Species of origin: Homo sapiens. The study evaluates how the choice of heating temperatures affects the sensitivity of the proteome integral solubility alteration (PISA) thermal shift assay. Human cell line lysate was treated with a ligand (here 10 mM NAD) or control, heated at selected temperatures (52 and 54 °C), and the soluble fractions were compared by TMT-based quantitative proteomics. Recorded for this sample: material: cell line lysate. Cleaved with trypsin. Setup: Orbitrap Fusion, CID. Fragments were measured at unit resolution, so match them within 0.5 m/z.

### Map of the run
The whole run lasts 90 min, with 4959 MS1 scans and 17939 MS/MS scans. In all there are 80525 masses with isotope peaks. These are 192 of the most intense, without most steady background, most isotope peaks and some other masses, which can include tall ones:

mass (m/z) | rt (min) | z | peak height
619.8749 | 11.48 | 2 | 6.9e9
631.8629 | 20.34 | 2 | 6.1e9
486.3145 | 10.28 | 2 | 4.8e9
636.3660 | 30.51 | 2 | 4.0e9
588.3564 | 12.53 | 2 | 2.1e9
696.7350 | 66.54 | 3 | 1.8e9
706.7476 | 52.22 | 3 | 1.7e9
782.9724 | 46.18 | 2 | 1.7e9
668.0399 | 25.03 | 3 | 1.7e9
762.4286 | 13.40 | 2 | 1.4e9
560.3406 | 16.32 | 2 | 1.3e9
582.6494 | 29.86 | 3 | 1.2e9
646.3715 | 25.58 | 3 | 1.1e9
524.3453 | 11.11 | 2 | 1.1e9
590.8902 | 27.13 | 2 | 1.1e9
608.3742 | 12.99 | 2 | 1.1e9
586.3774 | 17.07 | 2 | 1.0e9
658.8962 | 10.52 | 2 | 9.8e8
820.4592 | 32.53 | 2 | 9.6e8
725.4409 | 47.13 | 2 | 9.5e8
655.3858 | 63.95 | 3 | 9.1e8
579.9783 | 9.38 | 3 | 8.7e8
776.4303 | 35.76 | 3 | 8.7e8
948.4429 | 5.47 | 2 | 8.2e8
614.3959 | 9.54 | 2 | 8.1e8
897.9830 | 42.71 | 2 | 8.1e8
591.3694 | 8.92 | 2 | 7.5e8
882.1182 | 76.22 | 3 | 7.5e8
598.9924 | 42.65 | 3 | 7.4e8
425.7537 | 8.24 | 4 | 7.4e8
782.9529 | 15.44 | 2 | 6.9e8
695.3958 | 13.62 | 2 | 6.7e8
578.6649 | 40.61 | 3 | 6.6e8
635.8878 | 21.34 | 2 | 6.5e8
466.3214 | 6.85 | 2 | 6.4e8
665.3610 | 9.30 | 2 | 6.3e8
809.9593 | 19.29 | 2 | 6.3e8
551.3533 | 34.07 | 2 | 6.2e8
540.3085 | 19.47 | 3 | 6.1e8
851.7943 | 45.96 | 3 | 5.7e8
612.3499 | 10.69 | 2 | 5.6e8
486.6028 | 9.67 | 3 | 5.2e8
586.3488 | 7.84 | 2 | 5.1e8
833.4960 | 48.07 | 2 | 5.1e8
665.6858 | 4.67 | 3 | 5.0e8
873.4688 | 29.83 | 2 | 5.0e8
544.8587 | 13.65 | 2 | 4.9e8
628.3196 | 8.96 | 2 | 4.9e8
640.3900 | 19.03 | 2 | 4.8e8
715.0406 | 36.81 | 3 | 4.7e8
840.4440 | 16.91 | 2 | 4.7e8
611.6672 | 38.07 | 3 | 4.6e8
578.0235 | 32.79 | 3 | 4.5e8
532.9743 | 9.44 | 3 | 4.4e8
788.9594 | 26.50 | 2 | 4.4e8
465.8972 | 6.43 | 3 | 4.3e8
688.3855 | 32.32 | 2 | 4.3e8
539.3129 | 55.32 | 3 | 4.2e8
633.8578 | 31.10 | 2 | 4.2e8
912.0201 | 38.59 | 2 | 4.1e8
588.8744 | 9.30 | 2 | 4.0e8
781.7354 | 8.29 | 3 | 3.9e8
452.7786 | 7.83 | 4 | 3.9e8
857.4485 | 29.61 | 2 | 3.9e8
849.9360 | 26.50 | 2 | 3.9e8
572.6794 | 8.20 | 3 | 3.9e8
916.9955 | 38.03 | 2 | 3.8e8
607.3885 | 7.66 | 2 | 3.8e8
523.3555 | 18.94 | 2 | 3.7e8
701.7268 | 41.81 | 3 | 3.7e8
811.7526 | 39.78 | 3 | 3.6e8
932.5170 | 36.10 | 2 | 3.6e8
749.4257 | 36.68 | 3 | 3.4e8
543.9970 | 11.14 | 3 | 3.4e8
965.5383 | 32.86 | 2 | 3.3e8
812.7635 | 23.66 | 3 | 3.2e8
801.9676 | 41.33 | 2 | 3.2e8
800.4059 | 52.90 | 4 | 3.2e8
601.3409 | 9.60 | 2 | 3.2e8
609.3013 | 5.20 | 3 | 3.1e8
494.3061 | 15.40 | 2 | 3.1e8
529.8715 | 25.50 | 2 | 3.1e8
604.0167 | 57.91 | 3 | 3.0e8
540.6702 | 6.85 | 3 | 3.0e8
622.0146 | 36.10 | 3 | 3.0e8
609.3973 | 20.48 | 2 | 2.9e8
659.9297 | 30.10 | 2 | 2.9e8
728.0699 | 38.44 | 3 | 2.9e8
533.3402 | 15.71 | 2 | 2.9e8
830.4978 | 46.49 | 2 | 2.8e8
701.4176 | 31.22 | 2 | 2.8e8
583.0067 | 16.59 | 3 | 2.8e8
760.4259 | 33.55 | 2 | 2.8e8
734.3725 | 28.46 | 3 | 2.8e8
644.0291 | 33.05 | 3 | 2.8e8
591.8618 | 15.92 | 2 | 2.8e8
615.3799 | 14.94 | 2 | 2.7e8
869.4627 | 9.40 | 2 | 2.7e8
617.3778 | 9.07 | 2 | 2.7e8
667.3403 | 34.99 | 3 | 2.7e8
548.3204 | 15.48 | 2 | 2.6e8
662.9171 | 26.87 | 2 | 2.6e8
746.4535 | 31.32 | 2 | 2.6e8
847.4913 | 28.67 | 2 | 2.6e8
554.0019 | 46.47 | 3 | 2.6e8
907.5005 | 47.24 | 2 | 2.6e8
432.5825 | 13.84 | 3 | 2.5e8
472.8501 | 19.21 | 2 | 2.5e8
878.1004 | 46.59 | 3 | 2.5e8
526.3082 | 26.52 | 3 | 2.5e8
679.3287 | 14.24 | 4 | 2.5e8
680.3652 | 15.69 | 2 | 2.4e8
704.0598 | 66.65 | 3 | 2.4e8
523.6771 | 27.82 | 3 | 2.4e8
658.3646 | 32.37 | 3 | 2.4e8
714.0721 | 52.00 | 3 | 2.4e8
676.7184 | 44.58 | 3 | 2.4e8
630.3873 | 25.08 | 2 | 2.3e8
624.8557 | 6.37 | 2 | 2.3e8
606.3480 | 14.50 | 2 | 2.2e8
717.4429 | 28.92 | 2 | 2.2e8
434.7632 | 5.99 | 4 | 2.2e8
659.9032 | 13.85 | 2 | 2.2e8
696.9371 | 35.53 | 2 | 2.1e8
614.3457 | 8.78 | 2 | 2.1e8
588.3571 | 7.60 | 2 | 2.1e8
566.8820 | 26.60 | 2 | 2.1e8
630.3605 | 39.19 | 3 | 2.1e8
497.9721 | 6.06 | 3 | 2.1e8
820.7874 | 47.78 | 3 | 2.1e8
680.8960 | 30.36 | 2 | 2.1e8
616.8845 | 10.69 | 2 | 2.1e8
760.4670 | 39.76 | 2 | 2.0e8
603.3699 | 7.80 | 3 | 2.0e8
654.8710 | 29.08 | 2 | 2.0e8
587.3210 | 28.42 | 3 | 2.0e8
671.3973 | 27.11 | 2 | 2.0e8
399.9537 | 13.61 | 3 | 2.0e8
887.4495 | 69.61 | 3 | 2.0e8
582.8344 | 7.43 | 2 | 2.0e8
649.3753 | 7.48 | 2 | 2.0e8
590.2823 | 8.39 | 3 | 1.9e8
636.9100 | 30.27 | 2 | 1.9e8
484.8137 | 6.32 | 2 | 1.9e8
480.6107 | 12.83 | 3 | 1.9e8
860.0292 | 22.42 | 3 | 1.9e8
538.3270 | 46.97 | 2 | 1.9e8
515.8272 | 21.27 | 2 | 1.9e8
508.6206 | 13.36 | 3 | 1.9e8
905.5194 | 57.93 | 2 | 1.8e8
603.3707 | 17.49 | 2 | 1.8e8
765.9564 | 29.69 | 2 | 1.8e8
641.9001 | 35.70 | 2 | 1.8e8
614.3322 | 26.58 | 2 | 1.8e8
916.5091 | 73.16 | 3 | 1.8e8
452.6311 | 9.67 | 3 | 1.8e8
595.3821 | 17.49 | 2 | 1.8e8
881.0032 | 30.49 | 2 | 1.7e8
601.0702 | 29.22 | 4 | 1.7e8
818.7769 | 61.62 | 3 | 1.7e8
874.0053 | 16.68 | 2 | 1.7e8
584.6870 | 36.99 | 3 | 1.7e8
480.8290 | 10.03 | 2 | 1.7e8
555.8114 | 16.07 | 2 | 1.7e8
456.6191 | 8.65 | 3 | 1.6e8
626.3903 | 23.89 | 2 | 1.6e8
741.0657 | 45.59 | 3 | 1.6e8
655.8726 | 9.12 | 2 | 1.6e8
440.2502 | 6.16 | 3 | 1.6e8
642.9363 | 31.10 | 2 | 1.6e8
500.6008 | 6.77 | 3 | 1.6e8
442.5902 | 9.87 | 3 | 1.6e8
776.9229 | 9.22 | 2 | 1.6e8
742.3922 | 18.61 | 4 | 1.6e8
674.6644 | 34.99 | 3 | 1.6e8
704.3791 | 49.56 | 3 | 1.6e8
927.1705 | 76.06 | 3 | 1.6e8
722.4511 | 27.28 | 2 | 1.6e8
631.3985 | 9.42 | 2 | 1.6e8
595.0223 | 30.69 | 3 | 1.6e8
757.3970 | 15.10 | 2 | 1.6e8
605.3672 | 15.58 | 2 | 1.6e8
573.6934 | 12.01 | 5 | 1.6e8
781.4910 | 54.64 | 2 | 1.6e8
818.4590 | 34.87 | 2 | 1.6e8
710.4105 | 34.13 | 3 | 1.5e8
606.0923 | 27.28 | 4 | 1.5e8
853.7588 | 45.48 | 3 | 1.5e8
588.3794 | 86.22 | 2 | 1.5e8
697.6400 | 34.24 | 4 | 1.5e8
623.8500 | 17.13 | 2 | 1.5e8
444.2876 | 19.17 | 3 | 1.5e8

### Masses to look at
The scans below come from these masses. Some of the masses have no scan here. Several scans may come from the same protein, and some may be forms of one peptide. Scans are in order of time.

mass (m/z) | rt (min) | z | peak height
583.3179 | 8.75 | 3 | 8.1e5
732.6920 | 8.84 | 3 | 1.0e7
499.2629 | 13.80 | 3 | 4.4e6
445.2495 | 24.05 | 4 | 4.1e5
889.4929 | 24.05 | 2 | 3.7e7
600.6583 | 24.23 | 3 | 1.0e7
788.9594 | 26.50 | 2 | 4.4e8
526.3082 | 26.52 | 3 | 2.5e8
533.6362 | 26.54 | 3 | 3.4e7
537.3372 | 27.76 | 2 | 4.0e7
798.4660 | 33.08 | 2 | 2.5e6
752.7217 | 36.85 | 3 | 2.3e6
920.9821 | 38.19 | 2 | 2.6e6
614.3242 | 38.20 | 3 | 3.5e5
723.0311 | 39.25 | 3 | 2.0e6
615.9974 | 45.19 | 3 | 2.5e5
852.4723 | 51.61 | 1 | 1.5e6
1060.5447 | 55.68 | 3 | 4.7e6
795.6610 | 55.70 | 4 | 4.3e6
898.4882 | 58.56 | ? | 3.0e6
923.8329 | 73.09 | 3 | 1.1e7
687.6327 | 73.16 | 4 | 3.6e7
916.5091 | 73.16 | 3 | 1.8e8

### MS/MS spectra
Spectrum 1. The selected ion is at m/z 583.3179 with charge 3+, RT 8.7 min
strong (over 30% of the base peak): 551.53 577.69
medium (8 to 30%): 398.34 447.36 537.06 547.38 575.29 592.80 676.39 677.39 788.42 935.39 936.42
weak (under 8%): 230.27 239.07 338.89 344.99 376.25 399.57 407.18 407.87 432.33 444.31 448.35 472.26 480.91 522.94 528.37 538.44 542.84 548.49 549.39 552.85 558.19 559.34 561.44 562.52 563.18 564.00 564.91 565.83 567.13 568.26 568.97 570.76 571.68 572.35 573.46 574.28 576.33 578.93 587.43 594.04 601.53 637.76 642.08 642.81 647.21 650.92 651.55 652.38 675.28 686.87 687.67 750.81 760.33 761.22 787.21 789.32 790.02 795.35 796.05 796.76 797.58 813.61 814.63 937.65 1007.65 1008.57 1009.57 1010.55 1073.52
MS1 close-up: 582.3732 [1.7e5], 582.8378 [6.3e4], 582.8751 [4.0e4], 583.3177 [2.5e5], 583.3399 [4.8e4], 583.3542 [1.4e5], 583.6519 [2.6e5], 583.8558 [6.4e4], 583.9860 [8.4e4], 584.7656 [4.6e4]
Likeliest peptide: (+229.16)-DSDQIFHTQAK(+229.16)
Certainty: firm
Could also be: none in contention
Protein: Probable ATP-dependent RNA helicase DHX34 (DHX34, Q14147)
Assignments: 376.25 y1+ +K(+229.16), 447.36 y2+ +A, 575.29 y3+ +Q, 676.39 y4+ +T, 407.18 y5++ +H, 480.91 y6++ +F, 601.53 y8++ +QI, 547.38 b3+ +(+229.16)-DSD, 675.28 b4+ +Q, 788.42 b5+ +I, 935.39 b6+ +F, 686.87 b10++, 398.34 y5-H2O++, 537.06 b7++ or y7++, 592.80 y8-NH3++ or y8-H2O++, 577.69 precursor-H2O+++, 448.35 y2+ iso1, 548.49 b3+ iso1, 576.33 y3+ iso1, 677.39 y4+ iso1, 789.32 b5+ iso1, 936.42 b6+ iso1

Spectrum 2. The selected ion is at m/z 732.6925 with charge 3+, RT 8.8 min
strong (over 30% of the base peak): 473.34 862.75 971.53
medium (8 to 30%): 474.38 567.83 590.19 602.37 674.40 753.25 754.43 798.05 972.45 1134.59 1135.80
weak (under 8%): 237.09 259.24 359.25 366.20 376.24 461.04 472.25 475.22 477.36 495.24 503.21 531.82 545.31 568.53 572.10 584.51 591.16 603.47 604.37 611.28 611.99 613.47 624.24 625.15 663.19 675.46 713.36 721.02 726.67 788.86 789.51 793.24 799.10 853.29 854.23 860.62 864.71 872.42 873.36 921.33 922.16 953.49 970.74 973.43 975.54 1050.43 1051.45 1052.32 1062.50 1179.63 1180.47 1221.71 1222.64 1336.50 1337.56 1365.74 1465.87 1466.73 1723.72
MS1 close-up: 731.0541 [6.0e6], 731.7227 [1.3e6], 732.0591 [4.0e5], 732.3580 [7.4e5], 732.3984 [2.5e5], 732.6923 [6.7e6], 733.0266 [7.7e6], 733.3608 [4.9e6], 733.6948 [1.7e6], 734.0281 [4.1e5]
Likeliest peptide: (+229.16)-EGEEPTVYSDEEEPK(+229.16)
Certainty: firm
Could also be: none in contention
Protein: Membrane-associated progesterone receptor component 1 (PGRMC1, O00264)
Assignments: 376.24 y1+ +K(+229.16), 473.34 y2+ +P, 602.37 y3+ +E, 860.62 y5+ +EE, 975.54 y6+ +D, 1062.50 y7+ +S, 613.47 y8++ +Y, 545.31 b3+ +(+229.16)-EGE, 674.40 b4+ +E, 872.42 b6+ +PT, 971.53 b7+ +V, 1134.59 b8+ +Y, 567.83 b8++, 1221.71 b9+ +S, 1465.87 b11+ +DE, 798.05 b12++ +E, 862.75 b13++ +E, 477.36 b7-H2O++, 474.38 y2+ iso1, 603.47 y3+ iso1, 675.46 b4+ iso1, 972.45 b7+ iso1, 1222.64 b9+ iso1, 1466.73 b11+ iso1

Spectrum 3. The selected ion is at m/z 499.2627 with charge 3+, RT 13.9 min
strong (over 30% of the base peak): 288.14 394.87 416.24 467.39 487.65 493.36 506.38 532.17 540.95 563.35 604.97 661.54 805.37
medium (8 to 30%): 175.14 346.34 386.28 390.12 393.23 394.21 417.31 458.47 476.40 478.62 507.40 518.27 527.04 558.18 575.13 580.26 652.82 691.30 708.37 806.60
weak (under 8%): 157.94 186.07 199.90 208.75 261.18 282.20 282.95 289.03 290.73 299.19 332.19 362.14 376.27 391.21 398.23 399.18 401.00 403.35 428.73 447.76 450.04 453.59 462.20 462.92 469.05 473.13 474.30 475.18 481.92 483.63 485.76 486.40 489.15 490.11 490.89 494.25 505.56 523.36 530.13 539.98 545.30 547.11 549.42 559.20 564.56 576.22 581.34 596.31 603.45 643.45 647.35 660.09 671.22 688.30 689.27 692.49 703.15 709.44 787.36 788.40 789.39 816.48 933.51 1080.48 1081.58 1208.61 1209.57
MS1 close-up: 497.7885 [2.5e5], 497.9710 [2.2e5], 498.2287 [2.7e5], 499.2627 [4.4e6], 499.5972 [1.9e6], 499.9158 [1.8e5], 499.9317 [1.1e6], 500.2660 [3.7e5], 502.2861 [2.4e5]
Likeliest peptide: (+229.16)-YLGQD(-18.01)YEQLR
Certainty: good
Could also be: none in contention
Protein: Calpain-1 catalytic subunit (CAPN1, P07384)
Assignments: 175.14 y1+ +R, 288.14 y2+ +L, 416.24 y3+ +Q, 208.75 y3++, 708.37 y5+ +YE, 805.37 y6+ +D(-18.01), 403.35 y6++, 467.39 y7++ +Q, 393.23 b1+ +(+229.16)-Y, 506.38 b2+ +L, 563.35 b3+ +G, 394.87 b5++ +QD(-18.01), 476.40 b6++ +Y, 1080.48 b7+ +E, 540.95 b7++, 1208.61 b8+ +Q, 604.97 b8++, 661.54 b9++ +L, 398.23 y3-H2O+, 787.36 y6-H2O+, 346.34 b4++ or y5-NH3++, 652.82 b9-H2O++ or b9-NH3++, 691.30 b4+ or y5-NH3+, 493.36 precursor-H2O+++, 417.31 y3+ iso1, 507.40 b2+ iso1, 709.44 y5+ iso1, 1081.58 b7+ iso1, 1209.57 b8+ iso1

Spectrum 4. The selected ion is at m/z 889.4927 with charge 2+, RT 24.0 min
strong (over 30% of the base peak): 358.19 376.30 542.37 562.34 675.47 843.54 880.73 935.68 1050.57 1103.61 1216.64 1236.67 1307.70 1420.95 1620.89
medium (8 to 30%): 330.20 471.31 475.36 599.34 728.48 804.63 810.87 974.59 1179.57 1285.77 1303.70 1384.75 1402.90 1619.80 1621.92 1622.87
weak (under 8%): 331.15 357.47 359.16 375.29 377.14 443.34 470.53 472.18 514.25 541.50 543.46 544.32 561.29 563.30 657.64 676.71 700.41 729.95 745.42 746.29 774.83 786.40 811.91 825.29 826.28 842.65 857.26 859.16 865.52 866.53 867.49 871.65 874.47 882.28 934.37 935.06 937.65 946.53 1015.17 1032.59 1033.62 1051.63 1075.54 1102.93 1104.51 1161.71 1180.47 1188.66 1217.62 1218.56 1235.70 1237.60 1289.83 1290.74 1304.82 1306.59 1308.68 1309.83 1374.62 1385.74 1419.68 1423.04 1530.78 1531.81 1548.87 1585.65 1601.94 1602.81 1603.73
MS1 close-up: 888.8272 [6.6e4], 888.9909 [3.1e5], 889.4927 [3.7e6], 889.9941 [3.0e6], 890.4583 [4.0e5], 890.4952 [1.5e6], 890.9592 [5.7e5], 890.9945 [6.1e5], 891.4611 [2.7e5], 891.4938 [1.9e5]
Likeliest peptide: (+229.16)-QLAGEDMEISVK(+229.16)
Certainty: firm
Could also be: none in contention
Protein: Calpain-1 catalytic subunit (CAPN1, P07384)
Assignments: 376.30 y1+ +K(+229.16), 475.36 y2+ +V, 562.34 y3+ +S, 675.47 y4+ +I, 804.63 y5+ +E, 935.68 y6+ +M, 1050.57 y7+ +D, 1179.57 y8+ +E, 1236.67 y9+ +G, 1307.70 y10+ +A, 1420.95 y11+ +L, 358.19 b1+ +(+229.16)-Q, 471.31 b2+ +L, 542.37 b3+ +A, 599.34 b4+ +G, 728.48 b5+ +E, 843.54 b6+ +D, 974.59 b7+ +M, 1103.61 b8+ +E, 1216.64 b9+ +I, 1303.70 b10+ +S, 1032.59 y7-H2O+, 1033.62 y7-NH3+, 1289.83 y10-H2O+, 1285.77 b10-H2O+, 1384.75 b11-H2O+, 330.20 a1+, 443.34 a2+, 700.41 a5+, 946.53 a7+, 1075.54 a8+, 1188.66 a9+, 1402.90 b11+ or y11-H2O+, 880.73 precursor-H2O++, 359.16 b1+ iso1, 377.14 y1+ iso1, 472.18 b2+ iso1, 543.46 b3+ iso1, 563.30 y3+ iso1, 1051.63 y7+ iso1, 1104.51 b8+ iso1, 1180.47 y8+ iso1, 1217.62 b9+ iso1, 1237.60 y9+ iso1, 1304.82 b10+ iso1, 1308.68 y10+ iso1

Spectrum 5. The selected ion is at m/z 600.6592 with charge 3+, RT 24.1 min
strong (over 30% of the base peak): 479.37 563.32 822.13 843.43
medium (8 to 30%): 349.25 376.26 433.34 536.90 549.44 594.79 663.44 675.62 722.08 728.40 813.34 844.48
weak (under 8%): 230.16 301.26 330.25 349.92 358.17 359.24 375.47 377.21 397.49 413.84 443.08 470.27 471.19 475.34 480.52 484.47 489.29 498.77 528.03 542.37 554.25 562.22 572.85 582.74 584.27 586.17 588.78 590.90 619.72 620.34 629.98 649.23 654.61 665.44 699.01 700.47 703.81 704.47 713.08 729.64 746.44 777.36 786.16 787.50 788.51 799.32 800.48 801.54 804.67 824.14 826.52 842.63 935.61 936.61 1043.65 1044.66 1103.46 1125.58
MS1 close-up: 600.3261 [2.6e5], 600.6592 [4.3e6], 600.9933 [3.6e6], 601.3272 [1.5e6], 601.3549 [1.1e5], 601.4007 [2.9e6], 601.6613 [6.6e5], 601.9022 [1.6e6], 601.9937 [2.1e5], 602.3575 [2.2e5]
Relative to scan 4, the neutral mass is about 21.98 Da heavier. Shared peaks include that scan's b1+, b3+, b5+, b6+, y1+, y2+, y3+ and y4+.
Likeliest peptide: (+229.16)-QLAGEDMEISVK(+229.16) + a sodium ion in place of a proton (+21.982 Da) (site open)
Certainty: good
Could also be: none in contention
Protein: Calpain-1 catalytic subunit (CAPN1, P07384)
Assignments: 376.26 y1+ +K(+229.16), 475.34 y2+ +V, 562.22 y3+ +S, 675.62 y4+ +I, 479.37 y6++ +ME(+21.98), 536.90 y7++ +D, 629.98 y9++ +GE, 665.44 y10++ +A, 722.08 y11++ +L, 358.17 b1+ +(+229.16)-Q, 542.37 b3+ +LA, 728.40 b5+ +GE, 843.43 b6+ +D, 563.32 b8++ +ME(+21.98), 663.44 b10++ +IS, 703.81 b11-H2O++, 330.25 a1+, 594.79 precursor-H2O+++, 359.24 b1+ iso1, 377.21 y1+ iso1, 844.48 b6+ iso1

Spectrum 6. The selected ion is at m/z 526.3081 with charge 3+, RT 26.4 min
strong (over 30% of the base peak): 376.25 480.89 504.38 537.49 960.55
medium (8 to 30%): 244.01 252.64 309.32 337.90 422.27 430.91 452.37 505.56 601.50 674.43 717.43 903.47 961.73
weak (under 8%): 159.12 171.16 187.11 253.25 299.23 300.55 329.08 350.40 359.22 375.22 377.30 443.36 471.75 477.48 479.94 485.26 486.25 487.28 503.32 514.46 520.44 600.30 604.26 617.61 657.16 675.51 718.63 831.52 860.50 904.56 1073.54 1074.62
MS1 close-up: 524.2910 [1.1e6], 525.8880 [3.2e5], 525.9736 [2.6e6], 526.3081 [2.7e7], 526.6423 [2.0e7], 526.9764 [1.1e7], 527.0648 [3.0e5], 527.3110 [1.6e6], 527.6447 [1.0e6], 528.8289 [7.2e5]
Likeliest peptide: (+229.16)-SADTLWGIQK(+229.16)
Certainty: firm
Could also be: none in contention
Protein: L-lactate dehydrogenase A chain (LDHA, P00338)
Assignments: 376.25 y1+ +K(+229.16), 504.38 y2+ +Q, 309.32 y3++ +I, 674.43 y4+ +G, 337.90 y4++, 860.50 y5+ +W, 430.91 y5++, 503.32 b3+ +(+229.16)-SAD, 604.26 b4+ +T, 717.43 b5+ +L, 903.47 b6+ +W, 452.37 b6++, 960.55 b7+ +G, 480.89 b7++, 1073.54 b8+ +I, 537.49 b8++, 601.50 b9++ +Q, 485.26 b3-H2O+, 471.75 b7-H2O++, 252.64 y2++ or b3++, 520.44 precursor-H2O+++, 159.12 imm(W), 377.30 y1+ iso1, 505.56 y2+ iso1, 675.51 y4+ iso1, 904.56 b6+ iso1, 961.73 b7+ iso1

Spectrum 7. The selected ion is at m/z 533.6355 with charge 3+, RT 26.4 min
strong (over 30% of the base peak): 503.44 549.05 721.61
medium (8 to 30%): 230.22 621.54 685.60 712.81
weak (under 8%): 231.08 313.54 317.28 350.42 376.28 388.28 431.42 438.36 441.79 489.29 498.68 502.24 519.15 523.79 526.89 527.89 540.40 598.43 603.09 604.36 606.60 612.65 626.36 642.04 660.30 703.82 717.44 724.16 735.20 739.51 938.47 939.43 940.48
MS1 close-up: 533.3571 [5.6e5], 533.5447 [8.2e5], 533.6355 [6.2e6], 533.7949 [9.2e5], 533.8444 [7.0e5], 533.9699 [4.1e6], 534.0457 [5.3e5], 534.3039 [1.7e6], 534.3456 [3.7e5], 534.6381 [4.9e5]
Likeliest peptide: no peptide assigned

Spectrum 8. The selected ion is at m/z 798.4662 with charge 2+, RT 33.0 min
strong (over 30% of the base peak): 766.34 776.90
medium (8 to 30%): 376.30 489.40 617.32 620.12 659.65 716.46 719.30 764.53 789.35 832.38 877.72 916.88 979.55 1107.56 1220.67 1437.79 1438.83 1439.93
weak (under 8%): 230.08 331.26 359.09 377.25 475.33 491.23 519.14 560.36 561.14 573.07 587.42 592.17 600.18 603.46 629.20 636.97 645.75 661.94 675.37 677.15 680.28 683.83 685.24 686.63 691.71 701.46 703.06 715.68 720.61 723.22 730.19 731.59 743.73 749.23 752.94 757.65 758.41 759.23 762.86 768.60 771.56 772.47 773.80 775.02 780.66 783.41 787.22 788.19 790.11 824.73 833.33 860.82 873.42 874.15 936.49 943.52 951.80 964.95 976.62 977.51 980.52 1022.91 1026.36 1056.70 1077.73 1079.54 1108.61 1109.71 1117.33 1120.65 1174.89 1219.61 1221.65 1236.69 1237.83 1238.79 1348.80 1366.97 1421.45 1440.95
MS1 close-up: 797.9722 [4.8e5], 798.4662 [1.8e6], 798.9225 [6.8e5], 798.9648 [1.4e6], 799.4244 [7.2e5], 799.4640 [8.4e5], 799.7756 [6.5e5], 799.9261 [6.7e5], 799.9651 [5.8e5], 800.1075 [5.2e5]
Likeliest peptide: (+229.16)-EC(+57.02)TVLFQIK(+229.16)
Certainty: firm
Could also be: none in contention
Protein: DNA repair protein RAD51 homolog 3 (RAD51C, O43502)
Assignments: 376.30 y1+ +K(+229.16), 489.40 y2+ +I, 617.32 y3+ +Q, 764.53 y4+ +F, 877.72 y5+ +L, 976.62 y6+ +V, 1077.73 y7+ +T, 1237.83 y8+ +C(+57.02), 519.14 b2+ +(+229.16)-EC(+57.02), 719.30 b4+ +TV, 832.38 b5+ +L, 979.55 b6+ +F, 1107.56 b7+ +Q, 1220.67 b8+ +I, 701.46 b4-H2O+, 331.26 a1+, 491.23 a2+, 789.35 precursor-H2O++, 377.25 y1+ iso1, 833.33 b5+ iso1, 977.51 y6+ iso1, 980.52 b6+ iso1, 1108.61 b7+ iso1, 1221.65 b8+ iso1, 1238.79 y8+ iso1

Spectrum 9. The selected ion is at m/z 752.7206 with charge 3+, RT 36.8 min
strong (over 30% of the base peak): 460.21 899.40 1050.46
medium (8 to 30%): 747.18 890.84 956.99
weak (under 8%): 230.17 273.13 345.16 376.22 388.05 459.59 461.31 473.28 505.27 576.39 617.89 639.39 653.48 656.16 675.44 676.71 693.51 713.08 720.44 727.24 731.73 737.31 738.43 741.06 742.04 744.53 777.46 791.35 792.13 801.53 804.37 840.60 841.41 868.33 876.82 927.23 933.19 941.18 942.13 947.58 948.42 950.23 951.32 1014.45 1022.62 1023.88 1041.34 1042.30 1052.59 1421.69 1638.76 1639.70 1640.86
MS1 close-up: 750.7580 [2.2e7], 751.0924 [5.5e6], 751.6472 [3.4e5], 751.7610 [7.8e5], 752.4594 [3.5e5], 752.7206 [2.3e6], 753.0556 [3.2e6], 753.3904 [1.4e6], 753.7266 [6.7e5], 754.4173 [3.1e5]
Likeliest peptide: no peptide assigned

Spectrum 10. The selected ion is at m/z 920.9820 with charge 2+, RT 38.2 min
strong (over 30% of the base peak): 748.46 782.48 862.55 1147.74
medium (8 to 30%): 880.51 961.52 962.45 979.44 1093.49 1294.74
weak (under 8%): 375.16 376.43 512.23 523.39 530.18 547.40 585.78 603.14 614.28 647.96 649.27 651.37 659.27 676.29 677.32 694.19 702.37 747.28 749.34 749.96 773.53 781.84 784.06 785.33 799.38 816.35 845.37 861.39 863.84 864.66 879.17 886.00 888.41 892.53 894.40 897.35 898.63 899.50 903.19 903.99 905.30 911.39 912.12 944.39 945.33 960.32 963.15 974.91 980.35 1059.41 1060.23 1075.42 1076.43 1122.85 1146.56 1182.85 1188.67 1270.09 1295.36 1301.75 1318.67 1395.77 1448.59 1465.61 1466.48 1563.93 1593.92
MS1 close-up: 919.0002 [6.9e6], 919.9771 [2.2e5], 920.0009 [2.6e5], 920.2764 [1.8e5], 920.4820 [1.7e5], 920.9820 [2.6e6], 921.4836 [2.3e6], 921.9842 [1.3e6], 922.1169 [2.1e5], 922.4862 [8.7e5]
Likeliest peptide: NYPATFWVNPQFK(+229.16)
Certainty: firm
Could also be: none in contention
Protein: Calpain-1 catalytic subunit (CAPN1, P07384)
Assignments: 376.43 y1+ +K(+229.16), 523.39 y2+ +F, 748.46 y4+ +PQ, 862.55 y5+ +N, 961.52 y6+ +V, 1147.74 y7+ +W, 1294.74 y8+ +F, 1395.77 y9+ +T, 1563.93 y11+ +PA, 782.48 y11++, 694.19 b6+, 880.51 b7+ +W, 979.44 b8+ +V, 1093.49 b9+ +N, 1318.67 b11+ +PQ, 1465.61 b12+ +F, 845.37 y5-NH3+, 773.53 y11-H2O++, 676.29 b6-H2O+, 1076.43 b9-NH3+, 1448.59 b12-NH3+, 912.12 precursor-H2O++, 749.34 y4+ iso1, 980.35 b8+ iso1, 1466.48 b12+ iso1

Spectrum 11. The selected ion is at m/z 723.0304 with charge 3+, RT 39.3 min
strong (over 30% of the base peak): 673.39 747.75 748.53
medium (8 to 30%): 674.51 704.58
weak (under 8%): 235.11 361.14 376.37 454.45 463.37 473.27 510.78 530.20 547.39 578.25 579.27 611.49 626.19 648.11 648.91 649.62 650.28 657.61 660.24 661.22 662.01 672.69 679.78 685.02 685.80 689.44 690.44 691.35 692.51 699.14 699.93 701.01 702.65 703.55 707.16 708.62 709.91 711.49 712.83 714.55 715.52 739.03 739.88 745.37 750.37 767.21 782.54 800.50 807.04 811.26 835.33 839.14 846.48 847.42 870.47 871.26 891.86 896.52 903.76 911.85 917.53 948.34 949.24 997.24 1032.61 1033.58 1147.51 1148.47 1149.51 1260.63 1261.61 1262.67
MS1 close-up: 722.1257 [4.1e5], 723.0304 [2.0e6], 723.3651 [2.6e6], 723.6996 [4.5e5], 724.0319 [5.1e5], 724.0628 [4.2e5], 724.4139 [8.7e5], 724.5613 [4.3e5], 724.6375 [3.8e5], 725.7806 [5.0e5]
Likeliest peptide: (+229.16)-GSAIDPHLDDAWLWGER
Certainty: firm
Could also be: none in contention
Protein: Alpha-ketoglutarate-dependent dioxygenase alkB homolog 4 (ALKBH4, Q9NXW9)
Assignments: 547.39 y4+, 917.53 y7+ +AWL, 1032.61 y8+ +D, 1147.51 y9+ +D, 1260.63 y10+ +L, 747.75 y12++ +PH, 673.39 b5+, 661.22 b11++, 997.24 b16++, 739.03 y12-H2O++, 674.51 b5+ iso1, 1033.58 y8+ iso1, 1148.47 y9+ iso1, 1261.61 y10+ iso1

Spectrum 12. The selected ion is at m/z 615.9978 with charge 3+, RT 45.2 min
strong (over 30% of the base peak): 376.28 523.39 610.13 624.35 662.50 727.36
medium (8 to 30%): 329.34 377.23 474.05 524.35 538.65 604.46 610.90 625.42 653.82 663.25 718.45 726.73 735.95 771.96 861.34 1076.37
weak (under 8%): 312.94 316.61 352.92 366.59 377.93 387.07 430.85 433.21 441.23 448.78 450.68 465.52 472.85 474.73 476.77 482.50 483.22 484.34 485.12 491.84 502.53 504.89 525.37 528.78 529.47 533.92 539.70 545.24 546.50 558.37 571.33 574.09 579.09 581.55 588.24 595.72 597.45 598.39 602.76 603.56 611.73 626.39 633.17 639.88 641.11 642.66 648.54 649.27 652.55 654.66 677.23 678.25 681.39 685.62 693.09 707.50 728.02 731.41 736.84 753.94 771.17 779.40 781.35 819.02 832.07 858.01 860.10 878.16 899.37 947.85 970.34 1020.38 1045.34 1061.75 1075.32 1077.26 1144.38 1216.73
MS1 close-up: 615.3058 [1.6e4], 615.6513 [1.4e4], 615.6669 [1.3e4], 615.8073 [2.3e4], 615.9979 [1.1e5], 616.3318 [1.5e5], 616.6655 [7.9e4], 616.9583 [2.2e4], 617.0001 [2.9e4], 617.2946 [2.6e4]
Likeliest peptide: (+229.16)-LSDWESQFTFK(+229.16)
Certainty: firm
Could also be: none in contention
Protein: Membrane-associated progesterone receptor component 1 (PGRMC1, O00264)
Assignments: 376.28 y1+ +K(+229.16), 523.39 y2+ +F, 624.35 y3+ +T, 558.37 y7++, 545.24 b3+ +(+229.16)-LSD, 731.41 b4+ +W, 474.05 b6++ +ES, 538.65 b7++ +Q, 662.50 b9++ +FT, 735.95 b10++ +F, 653.82 b9-H2O++ or b9-NH3++, 610.13 precursor-H2O+++, 524.35 y2+ iso1, 625.42 y3+ iso1

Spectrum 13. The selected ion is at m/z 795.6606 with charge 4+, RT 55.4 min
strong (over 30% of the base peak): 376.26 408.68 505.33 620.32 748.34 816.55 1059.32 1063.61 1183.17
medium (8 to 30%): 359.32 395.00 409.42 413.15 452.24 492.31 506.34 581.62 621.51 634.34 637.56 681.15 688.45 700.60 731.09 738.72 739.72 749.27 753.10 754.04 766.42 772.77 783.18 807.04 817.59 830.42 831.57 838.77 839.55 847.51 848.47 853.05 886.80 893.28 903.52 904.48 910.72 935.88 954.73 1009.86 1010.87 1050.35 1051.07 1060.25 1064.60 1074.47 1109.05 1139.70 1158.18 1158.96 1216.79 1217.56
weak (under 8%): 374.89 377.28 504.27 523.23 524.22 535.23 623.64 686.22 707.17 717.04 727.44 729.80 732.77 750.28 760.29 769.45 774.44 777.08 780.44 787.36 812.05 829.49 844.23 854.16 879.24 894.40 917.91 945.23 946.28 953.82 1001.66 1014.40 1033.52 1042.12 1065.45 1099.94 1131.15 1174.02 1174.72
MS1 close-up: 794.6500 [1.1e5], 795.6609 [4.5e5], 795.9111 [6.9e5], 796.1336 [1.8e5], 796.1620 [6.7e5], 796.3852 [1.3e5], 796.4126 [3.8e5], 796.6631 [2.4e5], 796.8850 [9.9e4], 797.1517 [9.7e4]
Likeliest peptide: (+229.16)-VYQPVSC(+57.02)PLSDLSENVESVVNEEK(+229.16)
Certainty: firm
Could also be: none in contention
Protein: Protein SCAF11 (SCAF11, Q99590)
Assignments: 376.26 y1+ +K(+229.16), 505.33 y2+ +E, 634.34 y3+ +E, 748.34 y4+ +N, 847.51 y5+ +V, 1033.52 y7+ +SV, 688.45 y10++ +NVE, 753.10 y11++ +E, 853.05 y13++ +LS, 910.72 y14++ +D, 1059.32 y17++ +PLS, 492.31 b2+ +(+229.16)-VY, 620.32 b3+ +Q, 816.55 b5+ +PV, 903.52 b6+ +S, 1063.61 b7+ +C(+57.02), 1216.79 b20++, 830.42 y5-NH3+, 1158.18 b19-H2O++, 377.28 y1+ iso1, 506.34 y2+ iso1, 621.51 b3+ iso1, 749.27 y4+ iso1, 817.59 b5+ iso1, 848.47 y5+ iso1, 904.48 b6+ iso1, 1064.60 b7+ iso1

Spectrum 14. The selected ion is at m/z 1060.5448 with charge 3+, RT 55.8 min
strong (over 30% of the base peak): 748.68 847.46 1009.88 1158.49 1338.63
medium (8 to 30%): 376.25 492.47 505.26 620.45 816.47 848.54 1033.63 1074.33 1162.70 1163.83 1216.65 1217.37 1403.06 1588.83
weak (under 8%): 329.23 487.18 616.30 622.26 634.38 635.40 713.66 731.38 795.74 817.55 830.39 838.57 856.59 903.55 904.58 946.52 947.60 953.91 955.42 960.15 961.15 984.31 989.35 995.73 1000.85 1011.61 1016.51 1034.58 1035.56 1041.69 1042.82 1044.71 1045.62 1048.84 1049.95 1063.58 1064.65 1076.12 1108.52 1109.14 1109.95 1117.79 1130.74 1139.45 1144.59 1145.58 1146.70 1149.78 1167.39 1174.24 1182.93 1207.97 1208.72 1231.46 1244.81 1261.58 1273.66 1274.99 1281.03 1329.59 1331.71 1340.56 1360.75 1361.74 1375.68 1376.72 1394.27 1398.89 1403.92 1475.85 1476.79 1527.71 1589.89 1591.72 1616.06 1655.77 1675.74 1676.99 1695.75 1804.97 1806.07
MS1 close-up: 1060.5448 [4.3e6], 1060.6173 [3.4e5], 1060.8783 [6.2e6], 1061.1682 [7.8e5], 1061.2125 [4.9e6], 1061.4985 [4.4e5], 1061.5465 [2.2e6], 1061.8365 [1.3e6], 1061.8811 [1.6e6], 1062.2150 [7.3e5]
Same neutral mass as scan 13, in a different charge state and at about the same time. Recurring here: scan 13's b6+, b7+, b20++, y1+, y2+, y3+, y5+ and y7+.
Likeliest peptide: (+229.16)-VYQPVSC(+57.02)PLSDLSENVESVVNEEK(+229.16)
Certainty: firm
Could also be: none in contention
Protein: Protein SCAF11 (SCAF11, Q99590)
Assignments: 376.25 y1+ +K(+229.16), 505.26 y2+ +E, 634.38 y3+ +E, 847.46 y5+ +VN, 946.52 y6+ +V, 1033.63 y7+ +S, 1162.70 y8+ +E, 1375.68 y10+ +NV, 1591.72 y12+ +SE, 329.23 b1+ +(+229.16)-V, 492.47 b2+ +Y, 620.45 b3+ +Q, 816.47 b5+ +PV, 903.55 b6+ +S, 1063.58 b7+ +C(+57.02), 1273.66 b9+ +PL, 1360.75 b10+ +S, 1475.85 b11+ +D, 1588.83 b12+ +L, 838.57 b13++ +S, 1804.97 b14+ +E, 960.15 b15++ +N, 1009.88 b16++ +V, 1074.33 b17++ +E, 1117.79 b18++ +S, 1216.65 b20++ +VV, 1338.63 b22++ +NE, 1403.06 b23++ +E, 731.38 y4-NH3+, 1144.59 y8-H2O+, 1145.58 y8-NH3+, 1108.52 b18-H2O++, 1158.49 b19-H2O++, 635.40 y3+ iso1, 817.55 b5+ iso1, 848.54 y5+ iso1, 904.58 b6+ iso1, 947.60 y6+ iso1, 1034.58 y7+ iso1, 1146.70 y8-NH3+ iso1, 1163.83 y8+ iso1, 1361.74 b10+ iso1, 1376.72 y10+ iso1, 1476.79 b11+ iso1, 1589.89 b12+ iso1, 1806.07 b14+ iso1

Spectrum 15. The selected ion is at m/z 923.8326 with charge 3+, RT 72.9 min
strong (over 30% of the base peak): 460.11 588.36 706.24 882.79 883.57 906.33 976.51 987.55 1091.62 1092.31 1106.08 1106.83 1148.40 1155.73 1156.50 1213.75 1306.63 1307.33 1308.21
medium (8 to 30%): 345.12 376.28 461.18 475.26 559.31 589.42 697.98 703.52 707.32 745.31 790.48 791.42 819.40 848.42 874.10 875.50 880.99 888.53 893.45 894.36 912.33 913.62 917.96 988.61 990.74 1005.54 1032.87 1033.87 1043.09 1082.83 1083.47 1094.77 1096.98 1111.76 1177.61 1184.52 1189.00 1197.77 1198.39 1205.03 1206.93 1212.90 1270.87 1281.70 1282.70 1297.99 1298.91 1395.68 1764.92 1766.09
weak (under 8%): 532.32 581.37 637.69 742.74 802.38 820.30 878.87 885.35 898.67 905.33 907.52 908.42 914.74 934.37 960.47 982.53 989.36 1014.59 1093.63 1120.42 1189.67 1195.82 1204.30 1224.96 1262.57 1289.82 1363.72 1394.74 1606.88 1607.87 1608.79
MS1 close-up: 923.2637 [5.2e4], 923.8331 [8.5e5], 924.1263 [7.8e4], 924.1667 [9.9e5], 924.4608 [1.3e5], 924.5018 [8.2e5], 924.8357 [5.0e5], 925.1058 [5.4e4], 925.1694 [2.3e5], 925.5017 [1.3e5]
Likeliest peptide: none found

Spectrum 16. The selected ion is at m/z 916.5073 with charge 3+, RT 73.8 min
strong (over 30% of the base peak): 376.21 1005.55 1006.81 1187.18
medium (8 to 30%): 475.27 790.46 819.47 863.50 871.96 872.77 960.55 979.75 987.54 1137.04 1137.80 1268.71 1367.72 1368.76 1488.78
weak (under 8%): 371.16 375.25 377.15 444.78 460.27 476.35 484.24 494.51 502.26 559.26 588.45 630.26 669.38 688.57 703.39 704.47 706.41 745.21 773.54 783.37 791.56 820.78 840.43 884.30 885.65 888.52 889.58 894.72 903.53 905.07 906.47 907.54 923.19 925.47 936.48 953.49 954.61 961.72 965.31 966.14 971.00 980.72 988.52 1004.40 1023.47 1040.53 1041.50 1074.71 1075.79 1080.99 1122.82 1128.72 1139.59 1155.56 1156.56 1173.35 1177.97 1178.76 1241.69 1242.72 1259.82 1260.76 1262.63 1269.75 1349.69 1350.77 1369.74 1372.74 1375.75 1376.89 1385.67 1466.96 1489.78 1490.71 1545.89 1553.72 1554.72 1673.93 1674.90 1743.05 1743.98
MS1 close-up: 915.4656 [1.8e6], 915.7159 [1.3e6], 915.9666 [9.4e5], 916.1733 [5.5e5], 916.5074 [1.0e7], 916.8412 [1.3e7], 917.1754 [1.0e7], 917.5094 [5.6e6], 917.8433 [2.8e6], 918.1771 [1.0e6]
Likeliest peptide: (+229.16)-DDVFLSVPC(+57.02)ILGQNGISDLVK(+229.16)
Certainty: firm
Could also be: none in contention
Protein: L-lactate dehydrogenase A chain (LDHA, P00338)
Assignments: 376.21 y1+ +K(+229.16), 475.27 y2+ +V, 588.45 y3+ +L, 703.39 y4+ +D, 790.46 y5+ +S, 903.53 y6+ +I, 960.55 y7+ +G, 1259.82 y10+ +GQN, 630.26 y10++, 1372.74 y11+ +L, 1743.05 y14+ +PC(+57.02)I, 871.96 y14++, 559.26 b3+ +(+229.16)-DDV, 706.41 b4+ +F, 819.47 b5+ +L, 906.47 b6+ +S, 1005.55 b7+ +V, 1262.63 b9+ +PC(+57.02), 1375.75 b10+ +I, 1488.78 b11+ +L, 923.19 b15++, 979.75 b16++ +I, 1137.04 b19++ +SDL, 1242.72 y10-NH3+, 888.52 b6-H2O+, 987.54 b7-H2O+, 377.15 y1+ iso1, 476.35 y2+ iso1, 704.47 y4+ iso1, 791.56 y5+ iso1, 889.58 b6-H2O+ iso1, 907.54 b6+ iso1, 961.72 y7+ iso1, 988.52 b7-H2O+ iso1, 1260.76 y10+ iso1, 1376.89 b10+ iso1, 1489.78 b11+ iso1, 1743.98 y14+ iso1

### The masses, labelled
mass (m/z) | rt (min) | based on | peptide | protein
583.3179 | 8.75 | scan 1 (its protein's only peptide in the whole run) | (+229.16)-DSDQIFHTQAK(+229.16) | DHX34 (rests on one peptide)
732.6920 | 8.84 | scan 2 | (+229.16)-EGEEPTVYSDEEEPK(+229.16) | PGRMC1
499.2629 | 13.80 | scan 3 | (+229.16)-YLGQD(-18.01)YEQLR | CAPN1
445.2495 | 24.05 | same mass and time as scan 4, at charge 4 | (+229.16)-QLAGEDMEISVK(+229.16) | CAPN1
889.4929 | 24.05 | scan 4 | (+229.16)-QLAGEDMEISVK(+229.16) | CAPN1
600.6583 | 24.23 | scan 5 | (+229.16)-QLAGEDMEISVK(+229.16), carrying a sodium ion in place of a proton (+21.982 Da) at an undetermined site | CAPN1
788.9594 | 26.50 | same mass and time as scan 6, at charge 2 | (+229.16)-SADTLWGIQK(+229.16) | LDHA
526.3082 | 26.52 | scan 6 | (+229.16)-SADTLWGIQK(+229.16) | LDHA
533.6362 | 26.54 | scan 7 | no label | -
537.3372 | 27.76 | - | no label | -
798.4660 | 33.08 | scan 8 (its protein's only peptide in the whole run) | (+229.16)-EC(+57.02)TVLFQIK(+229.16) | RAD51C (rests on one peptide)
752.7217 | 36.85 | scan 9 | no label | -
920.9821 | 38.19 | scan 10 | NYPATFWVNPQFK(+229.16) | CAPN1
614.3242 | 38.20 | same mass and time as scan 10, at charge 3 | NYPATFWVNPQFK(+229.16) | CAPN1
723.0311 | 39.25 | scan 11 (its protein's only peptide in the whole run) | (+229.16)-GSAIDPHLDDAWLWGER | ALKBH4 (rests on one peptide)
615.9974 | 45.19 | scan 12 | (+229.16)-LSDWESQFTFK(+229.16) | PGRMC1
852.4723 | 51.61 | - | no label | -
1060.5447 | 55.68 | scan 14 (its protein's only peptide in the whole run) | (+229.16)-VYQPVSC(+57.02)PLSDLSENVESVVNEEK(+229.16) | SCAF11 (rests on one peptide)
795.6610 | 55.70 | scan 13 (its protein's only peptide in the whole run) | (+229.16)-VYQPVSC(+57.02)PLSDLSENVESVVNEEK(+229.16) | SCAF11 (rests on one peptide)
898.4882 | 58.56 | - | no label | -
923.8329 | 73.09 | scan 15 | no label | -
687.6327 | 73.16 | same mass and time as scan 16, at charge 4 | (+229.16)-DDVFLSVPC(+57.02)ILGQNGISDLVK(+229.16) | LDHA
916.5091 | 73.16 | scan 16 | (+229.16)-DDVFLSVPC(+57.02)ILGQNGISDLVK(+229.16) | LDHA

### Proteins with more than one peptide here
- Scans 2 and 12: 2 peptides of Membrane-associated progesterone receptor component 1 (PGRMC1, O00264). These scans cover residues 153-163 and 173-187 of its 195 residues.
- Scans 3, 4, 5 and 10: 3 peptides of Calpain-1 catalytic subunit (CAPN1, P07384). These scans cover residues 37-46, 386-398 and 553-564 of its 714 residues.
- Scans 6 and 16: 2 peptides of L-lactate dehydrogenase A chain (LDHA, P00338). These scans cover residues 285-305 and 319-328 of its 332 residues.